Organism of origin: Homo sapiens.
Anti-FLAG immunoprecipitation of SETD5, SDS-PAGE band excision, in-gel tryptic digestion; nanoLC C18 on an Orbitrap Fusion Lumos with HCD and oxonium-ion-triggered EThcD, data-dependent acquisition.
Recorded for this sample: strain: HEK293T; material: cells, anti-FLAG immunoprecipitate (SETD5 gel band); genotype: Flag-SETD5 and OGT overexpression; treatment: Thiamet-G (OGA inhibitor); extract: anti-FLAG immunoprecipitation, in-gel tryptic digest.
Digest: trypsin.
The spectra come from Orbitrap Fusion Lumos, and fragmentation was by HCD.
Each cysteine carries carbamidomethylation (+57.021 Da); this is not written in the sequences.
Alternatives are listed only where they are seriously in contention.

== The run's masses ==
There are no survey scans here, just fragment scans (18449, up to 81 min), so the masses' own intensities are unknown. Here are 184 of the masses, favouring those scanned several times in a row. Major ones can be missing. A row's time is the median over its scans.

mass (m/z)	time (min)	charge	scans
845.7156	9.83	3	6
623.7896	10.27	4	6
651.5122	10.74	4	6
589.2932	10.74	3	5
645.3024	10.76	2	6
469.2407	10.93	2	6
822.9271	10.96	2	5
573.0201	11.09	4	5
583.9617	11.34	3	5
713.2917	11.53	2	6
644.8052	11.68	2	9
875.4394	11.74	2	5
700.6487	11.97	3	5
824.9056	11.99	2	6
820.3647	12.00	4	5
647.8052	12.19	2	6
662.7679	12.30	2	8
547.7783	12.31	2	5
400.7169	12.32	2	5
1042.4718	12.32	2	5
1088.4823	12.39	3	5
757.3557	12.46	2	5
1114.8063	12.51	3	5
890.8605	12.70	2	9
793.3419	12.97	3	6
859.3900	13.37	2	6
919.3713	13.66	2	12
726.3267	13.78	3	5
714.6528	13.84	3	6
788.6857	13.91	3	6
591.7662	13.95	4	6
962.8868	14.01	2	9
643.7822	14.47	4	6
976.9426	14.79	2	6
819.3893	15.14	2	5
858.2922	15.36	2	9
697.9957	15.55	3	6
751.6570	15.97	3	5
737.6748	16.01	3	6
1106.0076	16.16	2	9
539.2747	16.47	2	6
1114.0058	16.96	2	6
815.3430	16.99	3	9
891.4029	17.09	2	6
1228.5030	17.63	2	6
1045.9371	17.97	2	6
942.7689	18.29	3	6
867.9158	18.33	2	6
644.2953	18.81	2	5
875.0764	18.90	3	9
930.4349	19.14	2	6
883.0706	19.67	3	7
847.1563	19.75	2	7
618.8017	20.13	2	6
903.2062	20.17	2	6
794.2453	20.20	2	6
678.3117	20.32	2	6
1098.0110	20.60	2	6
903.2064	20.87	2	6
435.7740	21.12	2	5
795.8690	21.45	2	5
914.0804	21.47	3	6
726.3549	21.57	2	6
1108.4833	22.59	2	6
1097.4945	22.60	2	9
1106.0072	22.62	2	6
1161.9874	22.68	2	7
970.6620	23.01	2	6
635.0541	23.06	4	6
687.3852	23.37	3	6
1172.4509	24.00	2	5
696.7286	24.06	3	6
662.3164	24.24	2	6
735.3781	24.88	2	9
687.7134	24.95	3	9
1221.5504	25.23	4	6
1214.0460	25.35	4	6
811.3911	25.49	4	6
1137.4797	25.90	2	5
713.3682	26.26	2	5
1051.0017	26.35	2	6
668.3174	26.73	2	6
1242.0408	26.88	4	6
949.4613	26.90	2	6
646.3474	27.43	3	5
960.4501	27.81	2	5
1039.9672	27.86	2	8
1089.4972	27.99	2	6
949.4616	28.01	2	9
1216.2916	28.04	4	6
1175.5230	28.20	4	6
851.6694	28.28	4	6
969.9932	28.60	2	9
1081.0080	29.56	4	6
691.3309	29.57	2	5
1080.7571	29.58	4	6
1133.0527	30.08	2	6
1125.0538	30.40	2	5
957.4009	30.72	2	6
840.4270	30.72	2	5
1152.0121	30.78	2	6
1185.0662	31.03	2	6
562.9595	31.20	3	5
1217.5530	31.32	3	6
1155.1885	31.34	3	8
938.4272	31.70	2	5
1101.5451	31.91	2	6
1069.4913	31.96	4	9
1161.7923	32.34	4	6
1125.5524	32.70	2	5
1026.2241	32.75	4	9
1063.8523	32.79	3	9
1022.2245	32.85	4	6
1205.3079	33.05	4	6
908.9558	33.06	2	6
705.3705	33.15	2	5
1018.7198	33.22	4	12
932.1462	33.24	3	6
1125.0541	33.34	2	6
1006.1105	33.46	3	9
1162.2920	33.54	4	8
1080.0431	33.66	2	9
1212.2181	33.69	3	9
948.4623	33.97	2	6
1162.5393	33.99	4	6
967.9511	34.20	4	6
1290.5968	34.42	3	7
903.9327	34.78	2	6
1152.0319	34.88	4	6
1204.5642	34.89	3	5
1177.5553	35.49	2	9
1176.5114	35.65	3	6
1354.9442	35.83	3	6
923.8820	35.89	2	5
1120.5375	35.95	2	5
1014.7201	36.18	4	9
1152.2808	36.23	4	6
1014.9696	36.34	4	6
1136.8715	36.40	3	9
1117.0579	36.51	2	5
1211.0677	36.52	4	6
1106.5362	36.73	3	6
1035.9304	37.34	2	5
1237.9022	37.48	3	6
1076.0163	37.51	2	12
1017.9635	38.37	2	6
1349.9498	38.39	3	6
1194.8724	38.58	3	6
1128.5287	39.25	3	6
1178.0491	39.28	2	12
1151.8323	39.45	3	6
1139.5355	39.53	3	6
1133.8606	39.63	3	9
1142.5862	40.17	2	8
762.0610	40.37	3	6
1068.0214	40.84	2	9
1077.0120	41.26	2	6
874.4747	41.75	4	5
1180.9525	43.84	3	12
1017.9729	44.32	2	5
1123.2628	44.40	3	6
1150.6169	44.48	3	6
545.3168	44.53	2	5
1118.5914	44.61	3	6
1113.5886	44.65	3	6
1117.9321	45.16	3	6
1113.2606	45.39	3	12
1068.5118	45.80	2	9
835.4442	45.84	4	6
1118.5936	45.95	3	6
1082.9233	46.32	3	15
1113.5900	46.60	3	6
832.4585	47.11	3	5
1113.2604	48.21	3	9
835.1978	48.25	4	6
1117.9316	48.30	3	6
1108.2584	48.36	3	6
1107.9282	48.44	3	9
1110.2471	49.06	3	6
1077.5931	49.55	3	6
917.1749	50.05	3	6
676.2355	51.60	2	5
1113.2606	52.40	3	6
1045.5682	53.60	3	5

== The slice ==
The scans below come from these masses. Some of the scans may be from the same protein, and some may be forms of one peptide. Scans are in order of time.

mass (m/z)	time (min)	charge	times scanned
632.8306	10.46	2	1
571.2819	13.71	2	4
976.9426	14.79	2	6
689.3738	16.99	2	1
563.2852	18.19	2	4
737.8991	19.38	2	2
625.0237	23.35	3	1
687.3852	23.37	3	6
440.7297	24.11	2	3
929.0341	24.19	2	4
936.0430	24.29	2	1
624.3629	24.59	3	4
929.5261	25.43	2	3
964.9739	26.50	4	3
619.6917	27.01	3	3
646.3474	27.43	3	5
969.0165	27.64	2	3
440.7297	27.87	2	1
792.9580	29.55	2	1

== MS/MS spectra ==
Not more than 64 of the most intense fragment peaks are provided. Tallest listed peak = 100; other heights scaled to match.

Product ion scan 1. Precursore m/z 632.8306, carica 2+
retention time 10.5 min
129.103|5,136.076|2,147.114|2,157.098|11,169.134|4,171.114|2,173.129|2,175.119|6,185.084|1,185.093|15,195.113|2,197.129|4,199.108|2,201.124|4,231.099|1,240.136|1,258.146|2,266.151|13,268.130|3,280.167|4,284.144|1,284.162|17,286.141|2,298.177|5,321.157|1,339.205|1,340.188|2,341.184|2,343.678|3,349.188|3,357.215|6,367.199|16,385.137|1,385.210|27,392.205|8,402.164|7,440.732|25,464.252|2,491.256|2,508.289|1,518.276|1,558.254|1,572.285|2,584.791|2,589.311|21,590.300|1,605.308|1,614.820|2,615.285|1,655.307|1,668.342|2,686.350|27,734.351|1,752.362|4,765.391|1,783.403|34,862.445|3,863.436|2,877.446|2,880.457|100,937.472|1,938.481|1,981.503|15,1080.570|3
Fragment annotation:
147.114: y1
686.350: y7
343.678: y7++
783.403: y8
392.205: y8++
880.457: y9
440.732: y9++
981.503: y10
491.256: y10++
1080.570: y11
185.093: b2
284.162: b3
385.210: b4
129.103: y1-H2O
668.342: y7-H2O
765.391: y8-H2O
862.445: y9-H2O
863.436: y9-NH3
266.151: b3-H2O
367.199: b4-H2O
464.252: b5-H2O
157.098: a2
357.215: a4
169.134: int(PV-CO)
171.114: int(TP-CO)
173.129: int(VT-CO)
195.113: int(PP)
197.129: int(PV)
199.108: int(TP)
201.124: int(VT)
280.167: int(PVT-H2O)
298.177: int(PVT)
590.300: int(PPPPNS)
Best hit: SPVTPPPPNSGSK
Confidence: 0.99

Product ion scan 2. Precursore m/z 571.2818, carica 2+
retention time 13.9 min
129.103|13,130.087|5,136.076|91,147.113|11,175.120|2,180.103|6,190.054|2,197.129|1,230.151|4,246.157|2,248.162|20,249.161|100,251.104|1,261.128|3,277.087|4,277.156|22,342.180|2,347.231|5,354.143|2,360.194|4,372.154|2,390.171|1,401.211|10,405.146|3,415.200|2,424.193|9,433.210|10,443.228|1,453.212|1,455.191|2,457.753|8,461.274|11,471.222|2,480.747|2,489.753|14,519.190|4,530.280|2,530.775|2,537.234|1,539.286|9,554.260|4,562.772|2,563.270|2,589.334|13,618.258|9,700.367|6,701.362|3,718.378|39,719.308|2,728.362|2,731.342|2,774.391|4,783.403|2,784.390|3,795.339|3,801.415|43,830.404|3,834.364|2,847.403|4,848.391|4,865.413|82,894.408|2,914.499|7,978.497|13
Fragment annotation:
147.113: y1
248.162: y2
347.231: y3
461.274: y4
589.334: y5
718.378: y6
865.413: y7
433.210: y7++
978.497: y8
489.753: y8++
277.156: b2
424.193: b3
795.339: b6
894.408: b7
129.103: y1-H2O
130.087: y1-NH3
230.151: y2-H2O
700.367: y6-H2O
801.415: y7-CH4SO
847.403: y7-H2O
848.391: y7-NH3
401.211: y7-CH4SO++
914.499: y8-CH4SO
457.753: y8-CH4SO++
480.747: y8-H2O++
360.194: b3-CH4SO
731.342: b6-CH4SO
830.404: b7-CH4SO
249.161: a2
539.286: prec-CH4SO++
562.772: prec-NH3++
261.128: int(LM[Oxidation])
277.087: int(M[Oxidation]E)
342.180: int(QNV)
354.143: int(EQN-H2O)
372.154: int(EQN)
390.171: int(LM[Oxidation]E)
405.146: int(M[Oxidation]EQ)
443.228: int(QNVT)
471.222: int(EQNV)
519.190: int(M[Oxidation]EQN)
136.076: Imm-Y
563.270: prec-NH3++ M+1
Best hit: YLM[Oxidation]EQNVTK
Confidence: 0.99

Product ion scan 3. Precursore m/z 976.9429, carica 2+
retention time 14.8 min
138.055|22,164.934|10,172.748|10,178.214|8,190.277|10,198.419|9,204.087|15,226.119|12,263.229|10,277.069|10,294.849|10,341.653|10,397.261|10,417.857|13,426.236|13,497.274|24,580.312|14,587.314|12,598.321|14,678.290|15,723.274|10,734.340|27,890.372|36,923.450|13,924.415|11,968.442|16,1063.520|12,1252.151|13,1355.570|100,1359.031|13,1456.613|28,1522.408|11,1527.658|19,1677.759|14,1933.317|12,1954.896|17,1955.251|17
Fragment annotation:
890.372: y7
1355.570: y12
678.290: y12++
1456.613: y13
1527.658: y14
426.236: b4
497.274: b5
598.321: b6
1063.520: b11
924.415: y17-H2O++
580.312: b6-H2O
968.442: prec-NH3++
226.119: int(PQ)
Best hit: SPQLATPGSSHPGEE[Methyl]ECR
Confidence: 0.10
Next best: SPQLATPGSSHPGEEE[Methyl]CR 0.10; SPQLATPGSSHPGE[Methyl]EECR 0.10

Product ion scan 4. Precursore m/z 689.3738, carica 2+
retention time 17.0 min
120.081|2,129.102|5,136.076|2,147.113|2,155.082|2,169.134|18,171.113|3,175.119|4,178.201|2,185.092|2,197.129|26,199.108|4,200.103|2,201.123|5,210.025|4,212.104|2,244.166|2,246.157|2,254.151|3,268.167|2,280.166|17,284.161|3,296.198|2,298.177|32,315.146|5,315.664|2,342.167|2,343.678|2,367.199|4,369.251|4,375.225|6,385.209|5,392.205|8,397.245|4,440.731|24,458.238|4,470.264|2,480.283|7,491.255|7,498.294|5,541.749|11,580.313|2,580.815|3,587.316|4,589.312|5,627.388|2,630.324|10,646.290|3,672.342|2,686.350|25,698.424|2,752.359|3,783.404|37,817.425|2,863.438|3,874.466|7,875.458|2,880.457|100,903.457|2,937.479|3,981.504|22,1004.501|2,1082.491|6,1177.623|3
Relative to scan 1, this peptide measures about 113.09 Da heavier. Recurring here: that scan's y7, y7++, y8, y8++, y9, y9++, y10 and y10++. Moved by the same mass: that scan's b2 to 298.177 (b3 here), b3 to 397.245 (b4 here), b4 to 498.294 (b5 here).
Fragment annotation:
147.113: y1
686.350: y7
343.678: y7++
783.404: y8
392.205: y8++
880.457: y9
440.731: y9++
981.504: y10
491.255: y10++
1177.623: y12
589.312: y12++
201.123: b2
298.177: b3
397.245: b4
498.294: b5
129.102: y1-H2O
580.313: y12-H2O++
280.166: b3-H2O
480.283: b5-H2O
369.251: a4
169.134: int(PV-CO)
171.113: int(TP-CO)
185.092: int(SP)
197.129: int(PV)
199.108: int(TP)
212.104: int(PN)
284.161: int(SPV)
385.209: int(SPVT)
580.815: y12-H2O++ M+1
Best hit: LSPVTPPPPNSGSK
Confidence: 0.99

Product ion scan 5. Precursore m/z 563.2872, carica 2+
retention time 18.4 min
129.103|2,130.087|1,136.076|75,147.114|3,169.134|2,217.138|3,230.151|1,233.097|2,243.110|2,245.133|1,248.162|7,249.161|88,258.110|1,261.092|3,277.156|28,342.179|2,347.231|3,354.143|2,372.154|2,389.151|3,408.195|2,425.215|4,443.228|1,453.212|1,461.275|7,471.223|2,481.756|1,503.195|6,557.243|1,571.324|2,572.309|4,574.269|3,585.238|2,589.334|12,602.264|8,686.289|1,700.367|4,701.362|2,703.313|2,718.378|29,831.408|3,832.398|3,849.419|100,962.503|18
Against scan 2, the neutral mass is about 15.99 Da lighter. The peaks in common include scan 2's b2, y1, y2, y3, y4, y5 and y6. Moved by the same mass, divided by the ion's charge: scan 2's b3 to 408.195, y7 to 849.419, y7++ to 425.215, y8 to 962.503, y8++ to 481.756.
Fragment annotation:
147.114: y1
248.162: y2
347.231: y3
461.275: y4
589.334: y5
718.378: y6
849.419: y7
425.215: y7++
962.503: y8
481.756: y8++
277.156: b2
408.195: b3
129.103: y1-H2O
130.087: y1-NH3
230.151: y2-H2O
571.324: y5-H2O
572.309: y5-NH3
700.367: y6-H2O
831.408: y7-H2O
832.398: y7-NH3
249.161: a2
217.138: int(LM-CO)
233.097: int(ME-CO)
243.110: int(QN)
245.133: int(LM)
258.110: int(EQ)
261.092: int(ME)
342.179: int(QNV)
354.143: int(EQN-H2O)
372.154: int(EQN)
389.151: int(MEQ)
443.228: int(QNVT)
471.223: int(EQNV)
503.195: int(MEQN)
136.076: Imm-Y
Best hit: YLMEQNVTK
Confidence: 0.99

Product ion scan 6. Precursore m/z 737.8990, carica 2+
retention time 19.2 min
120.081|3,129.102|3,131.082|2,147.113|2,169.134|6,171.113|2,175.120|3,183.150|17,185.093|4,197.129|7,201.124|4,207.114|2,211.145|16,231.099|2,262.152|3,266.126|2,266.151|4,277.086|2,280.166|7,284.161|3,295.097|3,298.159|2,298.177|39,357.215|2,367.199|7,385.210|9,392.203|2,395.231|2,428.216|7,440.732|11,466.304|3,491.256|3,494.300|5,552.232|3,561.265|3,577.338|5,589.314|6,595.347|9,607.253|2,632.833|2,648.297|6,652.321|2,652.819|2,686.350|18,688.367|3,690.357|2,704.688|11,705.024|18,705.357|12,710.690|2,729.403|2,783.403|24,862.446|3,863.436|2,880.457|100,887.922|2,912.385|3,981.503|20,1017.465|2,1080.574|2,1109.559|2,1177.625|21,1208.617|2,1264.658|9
Against scan 4, the neutral mass is about 97.05 Da heavier. Recurring here: scan 4's y8, y8++, y9, y9++, y10, y10++, y12 and y12++. Moved by the same mass: that scan's b2 to 298.177 (b3 here), b3 to 395.231 (b4 here), b4 to 494.300 (b5 here), b5 to 595.347 (b6 here).
Fragment annotation:
147.113: y1
686.350: y7
783.403: y8
392.203: y8++
880.457: y9
440.732: y9++
981.503: y10
491.256: y10++
1080.574: y11
1177.625: y12
589.314: y12++
1264.658: y13
632.833: y13++
211.145: b2
298.177: b3
395.231: b4
494.300: b5
595.347: b6
129.102: y1-H2O
862.446: y9-H2O
863.436: y9-NH3
280.166: b3-H2O
577.338: b6-H2O
183.150: a2
466.304: a5
169.134: int(PV-CO)
185.093: int(SP)
197.129: int(PV)
201.124: int(LS)
266.151: int(SPV-H2O)
284.161: int(SPV)
385.210: int(SPVT)
Best hit: PLSPVTPPPPNSGSK
Confidence: 0.99

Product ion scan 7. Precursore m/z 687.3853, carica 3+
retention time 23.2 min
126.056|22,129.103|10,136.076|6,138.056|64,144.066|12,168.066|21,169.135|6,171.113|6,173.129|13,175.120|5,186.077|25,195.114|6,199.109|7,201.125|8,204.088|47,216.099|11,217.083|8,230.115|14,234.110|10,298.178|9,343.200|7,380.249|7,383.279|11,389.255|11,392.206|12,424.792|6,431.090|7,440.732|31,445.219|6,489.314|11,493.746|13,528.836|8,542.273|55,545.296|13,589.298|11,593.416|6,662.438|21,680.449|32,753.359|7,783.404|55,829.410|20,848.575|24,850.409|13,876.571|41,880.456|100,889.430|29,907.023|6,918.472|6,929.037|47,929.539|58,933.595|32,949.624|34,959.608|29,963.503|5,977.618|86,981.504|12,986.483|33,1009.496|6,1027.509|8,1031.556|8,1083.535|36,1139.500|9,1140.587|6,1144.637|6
Fragment annotation:
589.298: y6
783.404: y8
392.206: y8++
880.456: y9
440.732: y9++
981.504: y10
383.279: b3
593.416: b5
680.449: b6
389.255: b7++
876.571: b8
977.618: b9
489.314: b9++
129.103: y1-H2O
963.503: y10-H2O
662.438: b6-H2O
380.249: b7-H2O++
959.608: b9-H2O
528.836: b10-H2O++
848.575: a8
949.624: a9
138.056: HexNAc fragment oxonium
144.066: HexNAc fragment oxonium
168.066: HexNAc-2H2O oxonium
186.077: HexNAc-H2O oxonium
204.088: HexNAc oxonium
929.037: Y0++
171.113: int(TP-CO)
173.129: int(LS-CO)
195.114: int(PP)
199.109: int(TP)
201.125: int(LS)
298.178: int(PLS)
929.539: Y0++ M+1
Best hit: LLRPLSPVTPPPPNSGSK + O-linked sugar of composition HexNAc1 (+203.079 Da) (site open)
Confidence: 0.90

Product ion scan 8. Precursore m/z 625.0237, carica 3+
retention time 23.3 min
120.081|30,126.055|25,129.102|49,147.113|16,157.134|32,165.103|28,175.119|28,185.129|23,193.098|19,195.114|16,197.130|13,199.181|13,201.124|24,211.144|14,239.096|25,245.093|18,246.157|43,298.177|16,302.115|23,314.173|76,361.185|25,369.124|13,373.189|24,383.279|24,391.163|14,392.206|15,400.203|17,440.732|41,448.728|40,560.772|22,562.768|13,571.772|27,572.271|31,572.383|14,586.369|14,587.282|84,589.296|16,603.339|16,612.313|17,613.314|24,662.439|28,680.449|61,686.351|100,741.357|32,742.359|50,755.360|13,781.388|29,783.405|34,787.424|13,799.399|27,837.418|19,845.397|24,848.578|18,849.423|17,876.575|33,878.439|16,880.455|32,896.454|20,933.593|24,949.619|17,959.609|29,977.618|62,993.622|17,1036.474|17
Fragment annotation:
147.113: y1
589.296: y6
686.351: y7
799.399: y8
400.203: y8++
896.454: y9
448.728: y9++
383.279: b3
680.449: b6
876.575: b8
977.618: b9
129.102: y1-H2O
572.271: y6-NH3
781.388: y8-H2O
878.439: y9-H2O
662.439: b6-H2O
959.609: b9-H2O
199.181: a2
848.578: a8
949.619: a9
298.177: int(PLS)
Best hit: LLRPLSPVTPP[Oxidation]PPNSGSK
Confidence: 0.30
Next best: LLRPLSPVTP[Oxidation]PPPNSGSK 0.10

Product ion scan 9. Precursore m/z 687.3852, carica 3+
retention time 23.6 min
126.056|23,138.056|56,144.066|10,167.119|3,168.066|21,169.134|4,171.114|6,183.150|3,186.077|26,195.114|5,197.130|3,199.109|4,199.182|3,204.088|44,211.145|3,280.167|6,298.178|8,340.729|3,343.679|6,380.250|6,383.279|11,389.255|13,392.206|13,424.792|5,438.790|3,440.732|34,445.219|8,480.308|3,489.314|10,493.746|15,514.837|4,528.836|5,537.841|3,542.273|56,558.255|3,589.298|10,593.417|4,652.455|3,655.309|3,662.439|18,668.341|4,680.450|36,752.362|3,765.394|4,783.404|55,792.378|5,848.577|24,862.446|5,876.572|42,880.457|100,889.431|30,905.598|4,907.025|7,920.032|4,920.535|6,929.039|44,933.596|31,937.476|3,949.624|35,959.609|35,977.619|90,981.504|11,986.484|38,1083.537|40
Fragment annotation:
589.298: y6
343.679: y7++
783.404: y8
392.206: y8++
880.457: y9
440.732: y9++
981.504: y10
383.279: b3
593.417: b5
680.450: b6
340.729: b6++
389.255: b7++
876.572: b8
438.790: b8++
977.619: b9
489.314: b9++
537.841: b10++
668.341: y7-H2O
765.394: y8-H2O
862.446: y9-H2O
662.439: b6-H2O
380.250: b7-H2O++
959.609: b9-H2O
480.308: b9-H2O++
528.836: b10-H2O++
199.182: a2
652.455: a6
848.577: a8
949.624: a9
138.056: HexNAc fragment oxonium
144.066: HexNAc fragment oxonium
168.066: HexNAc-2H2O oxonium
186.077: HexNAc-H2O oxonium
204.088: HexNAc oxonium
929.039: Y0++
167.119: int(PP-CO)
169.134: int(PV-CO)
171.114: int(TP-CO)
183.150: int(PL-CO)
195.114: int(PP)
197.130: int(PV)
199.109: int(TP)
211.145: int(PL)
280.167: int(PLS-H2O)
298.178: int(PLS)
Best hit: LLRPLSPVTPPPPNSGSK with O-linked sugar of composition HexNAc1 (+203.079 Da); the site is not settled
Confidence: 0.90

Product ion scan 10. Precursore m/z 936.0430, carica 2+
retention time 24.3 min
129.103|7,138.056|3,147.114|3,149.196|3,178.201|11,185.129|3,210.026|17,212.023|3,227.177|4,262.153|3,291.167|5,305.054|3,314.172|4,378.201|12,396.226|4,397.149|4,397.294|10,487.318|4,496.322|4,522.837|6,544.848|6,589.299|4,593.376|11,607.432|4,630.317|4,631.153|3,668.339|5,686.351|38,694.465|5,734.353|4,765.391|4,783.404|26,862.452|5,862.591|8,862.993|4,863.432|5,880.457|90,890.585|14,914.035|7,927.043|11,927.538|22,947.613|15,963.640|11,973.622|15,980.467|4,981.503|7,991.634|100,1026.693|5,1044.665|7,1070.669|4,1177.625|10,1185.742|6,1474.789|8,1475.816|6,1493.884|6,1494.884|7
Compared with scan 6, the neutral mass is about 396.29 Da heavier. Shared peaks include scan 6's y1, y7, y8, y9, y10 and y12. Moved by the same mass: scan 6's b2 to 607.432 (b5 here), b3 to 694.465 (b6 here), b5 to 890.585 (b8 here), b6 to 991.634 (b9 here).
Fragment annotation:
147.114: y1
291.167: y3
378.201: y4
589.299: y6
686.351: y7
783.404: y8
880.457: y9
981.503: y10
1177.625: y12
1474.789: y15
227.177: b2
397.294: b3
607.432: b5
694.465: b6
890.585: b8
991.634: b9
496.322: b9++
544.848: b10++
1185.742: b11
593.376: b11++
1493.884: b14
862.993: b17++
129.103: y1-H2O
668.339: y7-H2O
765.391: y8-H2O
862.452: y9-H2O
863.432: y9-NH3
973.622: b9-H2O
487.318: b9-H2O++
1070.669: b10-H2O
862.591: a8
963.640: a9
927.043: prec-H2O++
927.538: prec-NH3++
1494.884: b14 M+1
Best hit: LLR[Methyl]PLSPVTPPPPNSGSK
Confidence: 0.90

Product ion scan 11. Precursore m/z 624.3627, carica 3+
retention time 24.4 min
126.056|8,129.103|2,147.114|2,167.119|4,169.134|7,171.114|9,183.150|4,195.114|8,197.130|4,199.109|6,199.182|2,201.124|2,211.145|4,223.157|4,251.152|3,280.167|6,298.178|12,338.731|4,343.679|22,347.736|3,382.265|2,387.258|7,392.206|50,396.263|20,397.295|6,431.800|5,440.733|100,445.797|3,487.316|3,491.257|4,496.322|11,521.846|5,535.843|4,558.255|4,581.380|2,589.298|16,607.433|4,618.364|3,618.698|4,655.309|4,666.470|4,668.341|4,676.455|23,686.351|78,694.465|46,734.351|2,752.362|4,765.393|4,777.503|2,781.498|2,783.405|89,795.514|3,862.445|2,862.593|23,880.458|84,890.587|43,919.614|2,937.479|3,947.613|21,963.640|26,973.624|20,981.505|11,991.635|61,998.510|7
The same neutral mass as scan 10, in a different charge state and at about the same time. Shared peaks include scan 10's b9, b9++, y1, y6, y7, y8, y9 and y10.
Fragment annotation:
147.114: y1
589.298: y6
686.351: y7
343.679: y7++
783.405: y8
392.206: y8++
880.458: y9
440.733: y9++
981.505: y10
491.257: y10++
397.295: b3
607.433: b5
694.465: b6
347.736: b6++
396.263: b7++
890.587: b8
445.797: b8++
991.635: b9
496.322: b9++
129.103: y1-H2O
668.341: y7-H2O
765.393: y8-H2O
862.445: y9-H2O
676.455: b6-H2O
338.731: b6-H2O++
387.258: b7-H2O++
973.624: b9-H2O
487.316: b9-H2O++
535.843: b10-H2O++
199.182: a2
666.470: a6
862.593: a8
963.640: a9
618.364: prec-H2O+++
167.119: int(PP-CO)
169.134: int(PV-CO)
171.114: int(TP-CO)
183.150: int(PL-CO)
195.114: int(PP)
197.130: int(PV)
199.109: int(TP)
201.124: int(LS)
211.145: int(PL)
280.167: int(PLS-H2O)
298.178: int(PLS)
618.698: prec-H2O+++ M+1
Best hit: LLR[Methyl]PLSPVTPPPPNSGSK
Confidence: 0.85

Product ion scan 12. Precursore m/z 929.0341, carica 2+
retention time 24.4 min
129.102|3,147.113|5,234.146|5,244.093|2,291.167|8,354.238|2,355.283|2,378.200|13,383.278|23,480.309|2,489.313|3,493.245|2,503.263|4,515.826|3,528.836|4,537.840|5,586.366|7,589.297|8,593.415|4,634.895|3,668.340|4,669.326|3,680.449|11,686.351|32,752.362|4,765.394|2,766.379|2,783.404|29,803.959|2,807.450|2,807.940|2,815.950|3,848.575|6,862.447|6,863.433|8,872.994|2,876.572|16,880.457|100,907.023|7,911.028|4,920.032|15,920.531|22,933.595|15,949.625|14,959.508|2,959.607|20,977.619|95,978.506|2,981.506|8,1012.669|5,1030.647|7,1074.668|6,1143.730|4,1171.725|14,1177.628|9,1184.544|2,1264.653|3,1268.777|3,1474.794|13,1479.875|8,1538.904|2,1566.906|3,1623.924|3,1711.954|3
Compared with scan 11, the neutral mass is about 14.01 Da lighter. Shared peaks include scan 11's y1, y6, y7, y8, y9 and y10. Moved by the same mass: scan 11's b3 to 383.278, b5 to 593.415, b6 to 680.449, b8 to 876.572, b9 to 977.619.
Fragment annotation:
147.113: y1
234.146: y2
291.167: y3
378.200: y4
589.297: y6
686.351: y7
783.404: y8
880.457: y9
981.506: y10
1177.628: y12
1264.653: y13
1474.794: y15
815.950: y16++
383.278: b3
593.415: b5
680.449: b6
876.572: b8
977.619: b9
489.313: b9++
1074.668: b10
537.840: b10++
1171.725: b11
586.366: b11++
1268.777: b12
634.895: b12++
1479.875: b14
1566.906: b15
1623.924: b16
129.102: y1-H2O
668.340: y7-H2O
669.326: y7-NH3
765.394: y8-H2O
766.379: y8-NH3
862.447: y9-H2O
863.433: y9-NH3
959.607: b9-H2O
480.309: b9-H2O++
528.836: b10-H2O++
803.959: b16-NH3++
355.283: a3
848.575: a8
949.625: a9
1143.730: a11
1538.904: a15
920.032: prec-H2O++
920.531: prec-NH3++
493.245: int(PPPNS)
503.263: int(PPPPN)
Best hit: LLRPLSPVTPPPPNSGSK
Confidence: 0.99

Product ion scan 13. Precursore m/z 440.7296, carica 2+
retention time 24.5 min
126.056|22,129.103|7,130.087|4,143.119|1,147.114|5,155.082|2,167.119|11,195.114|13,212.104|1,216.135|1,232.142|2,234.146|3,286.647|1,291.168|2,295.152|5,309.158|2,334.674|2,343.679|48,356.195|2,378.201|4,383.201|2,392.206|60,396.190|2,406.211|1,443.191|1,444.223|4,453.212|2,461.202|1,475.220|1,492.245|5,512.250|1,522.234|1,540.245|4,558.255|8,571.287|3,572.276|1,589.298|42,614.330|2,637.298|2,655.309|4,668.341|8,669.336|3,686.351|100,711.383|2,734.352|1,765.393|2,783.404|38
Compared with scan 1, this peptide measures about 384.20 Da lighter. The peaks in common include scan 1's y1, y7, y7++, y8 and y8++.
Fragment annotation:
147.114: y1
234.146: y2
291.168: y3
378.201: y4
492.245: y5
589.298: y6
295.152: y6++
686.351: y7
343.679: y7++
783.404: y8
392.206: y8++
195.114: b2
734.352: b8
129.103: y1-H2O
130.087: y1-NH3
216.135: y2-H2O
475.220: y5-NH3
571.287: y6-H2O
668.341: y7-H2O
334.674: y7-H2O++
765.393: y8-H2O
383.201: y8-H2O++
167.119: a2
212.104: int(PN)
309.158: int(PPN)
396.190: int(PPNS)
406.211: int(PPPN)
443.191: int(PNSGS)
453.212: int(PPNSG)
540.245: int(PPNSGS)
Best hit: PPPPNSGSK
Confidence: 0.99

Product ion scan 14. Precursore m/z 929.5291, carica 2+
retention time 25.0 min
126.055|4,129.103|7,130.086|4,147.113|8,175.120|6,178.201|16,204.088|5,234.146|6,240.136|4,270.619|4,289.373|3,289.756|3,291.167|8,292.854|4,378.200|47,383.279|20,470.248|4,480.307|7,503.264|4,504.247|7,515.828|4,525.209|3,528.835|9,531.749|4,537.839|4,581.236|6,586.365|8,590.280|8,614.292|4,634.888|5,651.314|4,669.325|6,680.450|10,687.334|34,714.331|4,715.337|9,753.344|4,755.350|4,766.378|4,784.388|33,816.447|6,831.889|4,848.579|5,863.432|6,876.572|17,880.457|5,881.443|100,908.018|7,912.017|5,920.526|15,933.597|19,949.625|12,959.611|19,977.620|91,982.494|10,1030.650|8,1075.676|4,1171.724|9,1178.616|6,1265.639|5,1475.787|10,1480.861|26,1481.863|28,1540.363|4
Relative to scan 12, the neutral mass is about 0.99 Da heavier. The peaks in common include scan 12's b10++, b11, b11++, b12++, y1, y2, y3 and y4. Shifted by that mass: scan 12's b14 to 1480.861, y6 to 590.280, y7 to 687.334, y8 to 784.388, y9 to 881.443.
Fragment annotation:
147.113: y1
234.146: y2
291.167: y3
378.200: y4
590.280: y6
687.334: y7
784.388: y8
881.443: y9
982.494: y10
1178.616: y12
1265.639: y13
1475.787: y15
816.447: y16++
383.279: b3
680.450: b6
876.572: b8
977.620: b9
537.839: b10++
1171.724: b11
586.365: b11++
634.888: b12++
1480.861: b14
129.103: y1-H2O
130.086: y1-NH3
669.325: y7-H2O
766.378: y8-H2O
863.432: y9-H2O
959.611: b9-H2O
480.307: b9-H2O++
528.835: b10-H2O++
848.579: a8
949.625: a9
920.526: prec-H2O++
504.247: int(PPPPN[Deamidated])
1481.863: b14 M+1
Best hit: LLRPLSPVTPPPPN[Deamidated]SGSK
Confidence: 0.99

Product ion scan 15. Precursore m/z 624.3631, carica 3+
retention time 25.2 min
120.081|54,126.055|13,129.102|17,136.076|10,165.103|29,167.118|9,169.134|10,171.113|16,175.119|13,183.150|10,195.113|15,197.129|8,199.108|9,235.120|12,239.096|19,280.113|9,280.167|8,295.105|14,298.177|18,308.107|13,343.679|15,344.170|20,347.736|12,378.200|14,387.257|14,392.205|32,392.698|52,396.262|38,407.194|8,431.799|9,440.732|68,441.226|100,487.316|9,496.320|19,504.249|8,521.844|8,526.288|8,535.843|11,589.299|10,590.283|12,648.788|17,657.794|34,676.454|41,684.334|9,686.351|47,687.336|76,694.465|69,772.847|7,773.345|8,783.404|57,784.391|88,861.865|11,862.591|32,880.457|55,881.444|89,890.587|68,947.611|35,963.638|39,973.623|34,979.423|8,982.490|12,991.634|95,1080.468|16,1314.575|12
Fragment annotation:
378.200: y4
589.299: y6
686.351: y7
343.679: y7++
783.404: y8
392.205: y8++
880.457: y9
440.732: y9++
694.465: b6
347.736: b6++
396.262: b7++
890.587: b8
991.634: b9
496.320: b9++
129.102: y1-H2O
676.454: b6-H2O
387.257: b7-H2O++
973.623: b9-H2O
487.316: b9-H2O++
535.843: b10-H2O++
862.591: a8
963.638: a9
167.118: int(PP-CO)
169.134: int(PV-CO)
171.113: int(TP-CO)
195.113: int(PP)
197.129: int(PV)
199.108: int(TP)
280.167: int(PLS-H2O)
298.177: int(PLS)
Best hit: LLR[Methyl]PLSPVTPPPPNSGSK
Confidence: 0.35

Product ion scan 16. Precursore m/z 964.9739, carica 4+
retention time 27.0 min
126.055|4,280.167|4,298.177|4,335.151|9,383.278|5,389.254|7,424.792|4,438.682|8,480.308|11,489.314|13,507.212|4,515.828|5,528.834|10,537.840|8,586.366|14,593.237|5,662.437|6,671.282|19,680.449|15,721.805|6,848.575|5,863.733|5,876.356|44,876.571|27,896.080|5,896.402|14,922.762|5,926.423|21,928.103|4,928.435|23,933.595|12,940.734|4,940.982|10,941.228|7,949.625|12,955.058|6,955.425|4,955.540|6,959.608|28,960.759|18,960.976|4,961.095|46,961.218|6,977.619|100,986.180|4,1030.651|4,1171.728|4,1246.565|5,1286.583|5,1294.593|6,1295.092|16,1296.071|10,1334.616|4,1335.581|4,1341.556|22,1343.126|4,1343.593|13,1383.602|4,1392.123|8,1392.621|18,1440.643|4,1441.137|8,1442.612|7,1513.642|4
Against scan 12, this peptide measures about 1999.81 Da heavier. The peaks in common include scan 12's b3, b6, b8, b9, b9++, b10++, b11 and b11++.
Fragment annotation:
335.151: y2
593.237: y4
876.356: y7
438.682: y7++
507.212: y8++
1341.556: y12
671.282: y12++
1442.612: y13
721.805: y13++
1513.642: y14
926.423: y17++
1343.593: y25++
1392.123: y26++
1440.643: y27++
960.759: y27+++
383.278: b3
680.449: b6
389.254: b7++
876.571: b8
977.619: b9
489.314: b9++
537.840: b10++
1171.728: b11
586.366: b11++
1294.593: y25-H3PO4++
1343.126: y26-H3PO4++
1383.602: y26-NH3++
662.437: b6-H2O
959.608: b9-H2O
480.308: b9-H2O++
528.834: b10-H2O++
848.575: a8
949.625: a9
280.167: int(PLS-H2O)
298.177: int(PLS)
961.095: y27+++ M+1
1295.092: y25-H3PO4++ M+1
1392.621: y26++ M+1
1441.137: y27++ M+1
Best hit: LLRPLSPVTPPPPNSGSKS[Phospho]PQLATPGSSHPGEEECR
Confidence: 0.55
Next best: LLRPLSPVTPPPPNSGS[Phospho]KSPQLATPGSSHPGEEECR 0.15; LLRPLSPVTPPPPNS[Phospho]GSKSPQLATPGSSHPGEEECR 0.15

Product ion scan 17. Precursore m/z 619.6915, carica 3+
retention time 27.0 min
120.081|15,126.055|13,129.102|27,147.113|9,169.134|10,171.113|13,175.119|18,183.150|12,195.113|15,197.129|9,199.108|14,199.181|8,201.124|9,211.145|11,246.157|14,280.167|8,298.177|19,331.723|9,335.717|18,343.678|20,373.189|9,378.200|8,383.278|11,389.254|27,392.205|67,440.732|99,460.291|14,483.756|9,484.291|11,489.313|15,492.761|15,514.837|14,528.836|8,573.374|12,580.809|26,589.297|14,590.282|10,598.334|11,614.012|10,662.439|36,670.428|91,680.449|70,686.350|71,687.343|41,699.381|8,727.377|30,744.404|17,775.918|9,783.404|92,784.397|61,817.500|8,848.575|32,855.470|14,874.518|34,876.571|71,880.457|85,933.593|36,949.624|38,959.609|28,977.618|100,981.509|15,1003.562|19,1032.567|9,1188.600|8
Same neutral mass as scan 12, at another charge, but 3 min later. Recurring here: that scan's b9++, y1, y4, y6, y7, y8, y9 and y10.
Fragment annotation:
147.113: y1
378.200: y4
589.297: y6
686.350: y7
343.678: y7++
783.404: y8
392.205: y8++
880.457: y9
440.732: y9++
981.509: y10
383.278: b3
680.449: b6
389.254: b7++
876.571: b8
977.618: b9
489.313: b9++
129.102: y1-H2O
580.809: y12-NH3++
662.439: b6-H2O
331.723: b6-H2O++
959.609: b9-H2O
528.836: b10-H2O++
199.181: a2
848.575: a8
949.624: a9
169.134: int(PV-CO)
171.113: int(TP-CO)
183.150: int(PL-CO)
195.113: int(PP)
197.129: int(PV)
199.108: int(TP)
201.124: int(LS)
211.145: int(PL)
280.167: int(PLS-H2O)
298.177: int(PLS)
Best hit: LLRPLSPVTPPPPNSGSK
Confidence: 0.99

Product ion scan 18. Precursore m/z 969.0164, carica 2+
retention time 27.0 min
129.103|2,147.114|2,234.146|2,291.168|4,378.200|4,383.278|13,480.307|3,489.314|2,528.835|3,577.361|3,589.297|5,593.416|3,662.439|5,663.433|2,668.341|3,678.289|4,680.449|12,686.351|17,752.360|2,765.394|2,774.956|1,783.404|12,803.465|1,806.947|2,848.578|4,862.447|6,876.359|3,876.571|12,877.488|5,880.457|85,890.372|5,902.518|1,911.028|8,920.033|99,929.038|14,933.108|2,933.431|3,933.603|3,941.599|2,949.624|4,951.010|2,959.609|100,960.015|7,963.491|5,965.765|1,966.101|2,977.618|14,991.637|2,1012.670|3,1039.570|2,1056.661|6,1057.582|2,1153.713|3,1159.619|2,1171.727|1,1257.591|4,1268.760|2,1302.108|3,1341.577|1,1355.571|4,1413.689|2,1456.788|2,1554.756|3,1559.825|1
Against scan 12, the neutral mass is about 79.96 Da heavier. Recurring here: scan 12's y1, y2, y3, y4, y6, y7, y8 and y9. Shifted by that mass: scan 12's b9 to 1057.582, y12 to 1257.591, y15 to 1554.756.
Fragment annotation:
147.114: y1
234.146: y2
291.168: y3
378.200: y4
589.297: y6
686.351: y7
783.404: y8
880.457: y9
1257.591: y12
1554.756: y15
383.278: b3
593.416: b5
680.449: b6
876.571: b8
1057.582: b9
129.103: y1-H2O
668.341: y7-H2O
765.394: y8-H2O
862.447: y9-H2O
963.491: y10-H3PO4
1159.619: y12-H3PO4
1456.788: y15-H3PO4
806.947: y16-H3PO4++
662.439: b6-H2O
959.609: b9-H3PO4
1039.570: b9-H2O
480.307: b9-H3PO4++
1056.661: b10-H3PO4
528.835: b10-H3PO4++
1153.713: b11-H3PO4
577.361: b11-H3PO4++
774.956: b15-H3PO4++
803.465: b16-H3PO4++
848.578: a8
920.033: prec-H3PO4++
960.015: prec-H2O++
Best hit: LLRPLSPVT[Phospho]PPPPNSGSK
Confidence: 0.99

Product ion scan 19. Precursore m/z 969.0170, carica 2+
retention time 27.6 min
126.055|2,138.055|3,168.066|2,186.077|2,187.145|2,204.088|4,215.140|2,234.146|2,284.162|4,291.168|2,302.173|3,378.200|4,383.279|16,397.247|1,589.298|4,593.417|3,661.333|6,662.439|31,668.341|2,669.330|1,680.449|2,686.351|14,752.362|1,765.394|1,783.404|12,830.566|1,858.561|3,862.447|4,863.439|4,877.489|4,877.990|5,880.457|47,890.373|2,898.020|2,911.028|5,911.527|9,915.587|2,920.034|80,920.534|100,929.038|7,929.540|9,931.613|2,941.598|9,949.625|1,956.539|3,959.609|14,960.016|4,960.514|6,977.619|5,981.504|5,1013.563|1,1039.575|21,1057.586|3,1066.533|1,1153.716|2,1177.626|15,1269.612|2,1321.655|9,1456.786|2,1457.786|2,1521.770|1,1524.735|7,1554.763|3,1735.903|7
The same precursor as scan 18. A modification may sit on another residue here, which would move the fragments between the two sites. The peaks in common include scan 18's y2, y3, y4, y6, y7, y8, y9 and y15.
Fragment annotation:
234.146: y2
291.168: y3
378.200: y4
589.298: y6
686.351: y7
783.404: y8
880.457: y9
981.504: y10
1177.626: y12
1554.763: y15
383.279: b3
593.417: b5
956.539: b8
1057.586: b9
668.341: y7-H2O
669.330: y7-NH3
765.394: y8-H2O
862.447: y9-H2O
1456.786: y15-H3PO4
662.439: b6-H3PO4
858.561: b8-H3PO4
959.609: b9-H3PO4
1039.575: b9-H2O
1153.716: b11-H3PO4
920.034: prec-H3PO4++
960.016: prec-H2O++
960.514: prec-NH3++
920.534: prec-H3PO4++ M+1
1457.786: y15-H3PO4 M+1
Best hit: LLRPLS[Phospho]PVTPPPPNSGSK
Confidence: 0.99

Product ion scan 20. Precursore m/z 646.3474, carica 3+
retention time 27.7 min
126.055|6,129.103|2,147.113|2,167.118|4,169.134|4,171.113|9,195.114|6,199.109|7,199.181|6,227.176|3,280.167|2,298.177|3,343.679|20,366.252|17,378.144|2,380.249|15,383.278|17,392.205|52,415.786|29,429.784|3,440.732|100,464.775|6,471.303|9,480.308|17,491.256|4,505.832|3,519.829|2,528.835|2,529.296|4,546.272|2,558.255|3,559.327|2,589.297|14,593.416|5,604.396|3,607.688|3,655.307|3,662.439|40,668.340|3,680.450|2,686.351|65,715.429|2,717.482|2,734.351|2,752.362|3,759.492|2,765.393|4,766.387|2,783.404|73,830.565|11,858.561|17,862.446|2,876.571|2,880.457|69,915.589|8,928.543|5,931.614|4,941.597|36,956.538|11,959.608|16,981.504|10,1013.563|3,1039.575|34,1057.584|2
Same neutral mass as scan 19, at another charge and at about the same time. Shared peaks include scan 19's b5, b8, b9, y6, y7, y8, y9 and y10.
Fragment annotation:
147.113: y1
589.297: y6
686.351: y7
343.679: y7++
783.404: y8
392.205: y8++
880.457: y9
440.732: y9++
981.504: y10
491.256: y10++
227.176: b2
383.278: b3
593.416: b5
956.538: b8
1057.584: b9
529.296: b9++
129.103: y1-H2O
668.340: y7-H2O
765.393: y8-H2O
862.446: y9-H2O
366.252: b3-NH3
662.439: b6-H3PO4
759.492: b7-H3PO4
380.249: b7-H3PO4++
858.561: b8-H3PO4
429.784: b8-H3PO4++
959.608: b9-H3PO4
1039.575: b9-H2O
480.308: b9-H3PO4++
528.835: b10-H3PO4++
199.181: a2
928.543: a8
167.118: int(PP-CO)
171.113: int(TP-CO)
195.114: int(PP)
199.109: int(TP)
280.167: int(PVT-H2O)
298.177: int(PVT)
378.144: int(PLS[Phospho])
Best hit: LLRPLS[Phospho]PVTPPPPNSGSK
Confidence: 0.95

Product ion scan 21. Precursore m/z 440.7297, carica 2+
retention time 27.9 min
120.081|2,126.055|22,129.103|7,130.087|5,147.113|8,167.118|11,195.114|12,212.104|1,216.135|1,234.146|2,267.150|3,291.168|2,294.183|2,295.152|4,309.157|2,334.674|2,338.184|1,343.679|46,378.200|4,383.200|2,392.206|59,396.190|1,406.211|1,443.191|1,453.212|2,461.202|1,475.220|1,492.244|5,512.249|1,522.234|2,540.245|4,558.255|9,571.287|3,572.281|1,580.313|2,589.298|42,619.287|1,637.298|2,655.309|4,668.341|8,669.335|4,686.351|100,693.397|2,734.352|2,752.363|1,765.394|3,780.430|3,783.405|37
Same precursor as scan 13, but 3 min later. Recurring here: that scan's y4, y5, y6, y6++, y7, y7++, y8 and y8++.
Fragment annotation:
147.113: y1
234.146: y2
291.168: y3
378.200: y4
492.244: y5
589.298: y6
295.152: y6++
686.351: y7
343.679: y7++
783.405: y8
392.206: y8++
195.114: b2
734.352: b8
129.103: y1-H2O
130.087: y1-NH3
216.135: y2-H2O
475.220: y5-NH3
571.287: y6-H2O
668.341: y7-H2O
334.674: y7-H2O++
765.394: y8-H2O
383.200: y8-H2O++
572.281: b6-H2O
167.118: a2
212.104: int(PN)
309.157: int(PPN)
396.190: int(PPNS)
406.211: int(PPPN)
443.191: int(PNSGS)
453.212: int(PPNSG)
540.245: int(PPNSGS)
Best hit: PPPPNSGSK
Confidence: 0.99

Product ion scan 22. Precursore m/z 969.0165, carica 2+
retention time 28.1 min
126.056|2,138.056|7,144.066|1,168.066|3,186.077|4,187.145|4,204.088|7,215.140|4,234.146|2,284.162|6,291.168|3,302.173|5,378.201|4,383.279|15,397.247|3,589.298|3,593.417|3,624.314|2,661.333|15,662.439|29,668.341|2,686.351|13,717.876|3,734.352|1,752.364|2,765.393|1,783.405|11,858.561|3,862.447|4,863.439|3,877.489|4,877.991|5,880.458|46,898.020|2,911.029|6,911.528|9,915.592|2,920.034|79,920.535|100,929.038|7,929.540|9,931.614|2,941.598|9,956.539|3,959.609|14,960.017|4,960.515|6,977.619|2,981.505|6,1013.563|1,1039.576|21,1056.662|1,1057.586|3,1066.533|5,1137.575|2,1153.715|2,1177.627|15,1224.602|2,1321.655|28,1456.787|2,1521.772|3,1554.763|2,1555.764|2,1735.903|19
The same precursor as scan 18. A modification may sit on another residue here, which would move the fragments between the two sites. Recurring here: scan 18's y2, y3, y4, y6, y7, y8, y9 and y15.
Fragment annotation:
234.146: y2
291.168: y3
378.201: y4
589.298: y6
686.351: y7
783.405: y8
880.458: y9
981.505: y10
1177.627: y12
1554.763: y15
383.279: b3
593.417: b5
956.539: b8
1057.586: b9
668.341: y7-H2O
765.393: y8-H2O
862.447: y9-H2O
863.439: y9-NH3
1456.787: y15-H3PO4
662.439: b6-H3PO4
858.561: b8-H3PO4
959.609: b9-H3PO4
1039.576: b9-H2O
1056.662: b10-H3PO4
1153.715: b11-H3PO4
920.034: prec-H3PO4++
960.017: prec-H2O++
960.515: prec-NH3++
920.535: prec-H3PO4++ M+1
1555.764: y15 M+1
Best hit: LLRPLS[Phospho]PVTPPPPNSGSK
Confidence: 0.99

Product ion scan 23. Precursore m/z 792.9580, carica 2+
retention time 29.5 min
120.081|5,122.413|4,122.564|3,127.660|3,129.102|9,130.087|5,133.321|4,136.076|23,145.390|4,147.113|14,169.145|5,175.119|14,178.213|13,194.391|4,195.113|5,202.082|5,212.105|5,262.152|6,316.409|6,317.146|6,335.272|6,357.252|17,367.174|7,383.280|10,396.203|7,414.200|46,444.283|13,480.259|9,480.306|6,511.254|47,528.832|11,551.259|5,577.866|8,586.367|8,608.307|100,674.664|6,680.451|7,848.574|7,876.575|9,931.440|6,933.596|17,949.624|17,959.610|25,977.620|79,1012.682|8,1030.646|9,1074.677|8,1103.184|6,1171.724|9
Against scan 17, this peptide measures about 272.15 Da lighter. The peaks in common include that scan's b3, b6, b8 and b9. Shifted by that mass: scan 17's y6 to 317.146 (y3 here), y7 to 414.200 (y4 here), y8 to 511.254 (y5 here), y9 to 608.307 (y6 here).
Fragment annotation:
317.146: y3
414.200: y4
511.254: y5
608.307: y6
383.280: b3
680.451: b6
876.575: b8
977.620: b9
1074.677: b10
1171.724: b11
586.367: b11++
202.082: y2-H2O
959.610: b9-H2O
480.306: b9-H2O++
528.832: b10-H2O++
848.574: a8
949.624: a9
195.113: int(PP)
212.105: int(PN)
Best hit: LLRPLSPVTPPPPNS
Confidence: 0.99

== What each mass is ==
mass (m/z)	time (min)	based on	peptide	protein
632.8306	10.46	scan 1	SPVTPPPPNSGSK	SETD5
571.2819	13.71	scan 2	YLM[Oxidation]EQNVTK	SETD5
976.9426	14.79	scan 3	SPQLATPGSSHPGEE[Methyl]ECR (only a guess)	SETD5, if the peptide is right
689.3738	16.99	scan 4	LSPVTPPPPNSGSK	SETD5
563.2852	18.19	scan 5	YLMEQNVTK	SETD5
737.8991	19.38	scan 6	PLSPVTPPPPNSGSK	SETD5
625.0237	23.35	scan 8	LLRPLSPVTPP[Oxidation]PPNSGSK (only a guess)	SETD5, if the peptide is right
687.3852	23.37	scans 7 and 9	LLRPLSPVTPPPPNSGSK, carrying O-linked sugar of composition HexNAc1 (+203.079 Da) at an undetermined site	SETD5
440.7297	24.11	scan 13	PPPPNSGSK	SETD5
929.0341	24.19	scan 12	LLRPLSPVTPPPPNSGSK	SETD5
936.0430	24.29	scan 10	LLR[Methyl]PLSPVTPPPPNSGSK	SETD5
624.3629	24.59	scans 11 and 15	LLR[Methyl]PLSPVTPPPPNSGSK	SETD5
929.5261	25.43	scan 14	LLRPLSPVTPPPPN[Deamidated]SGSK	SETD5
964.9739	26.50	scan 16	LLRPLSPVTPPPPNSGSKS[Phospho]PQLATPGSSHPGEEECR (site uncertain)	SETD5
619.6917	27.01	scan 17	LLRPLSPVTPPPPNSGSK	SETD5
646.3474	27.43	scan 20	LLRPLS[Phospho]PVTPPPPNSGSK	SETD5
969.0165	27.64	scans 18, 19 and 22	LLRPLSPVT[Phospho]PPPPNSGSK	SETD5
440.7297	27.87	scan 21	PPPPNSGSK	SETD5
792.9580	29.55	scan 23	LLRPLSPVTPPPPNS	SETD5

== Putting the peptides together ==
- Scans 1, 2, 4, 5, 6, 7, 9, 10, 11, 12, 13, 14, 16, 17, 18, 19, 20, 21, 22 and 23: 8 peptides of Histone-lysine N-methyltransferase SETD5 (SETD5, Q9C0A6). These scans cover residues 838-882 of its 1442 residues. Scans 3, 8 and 15 may belong here too.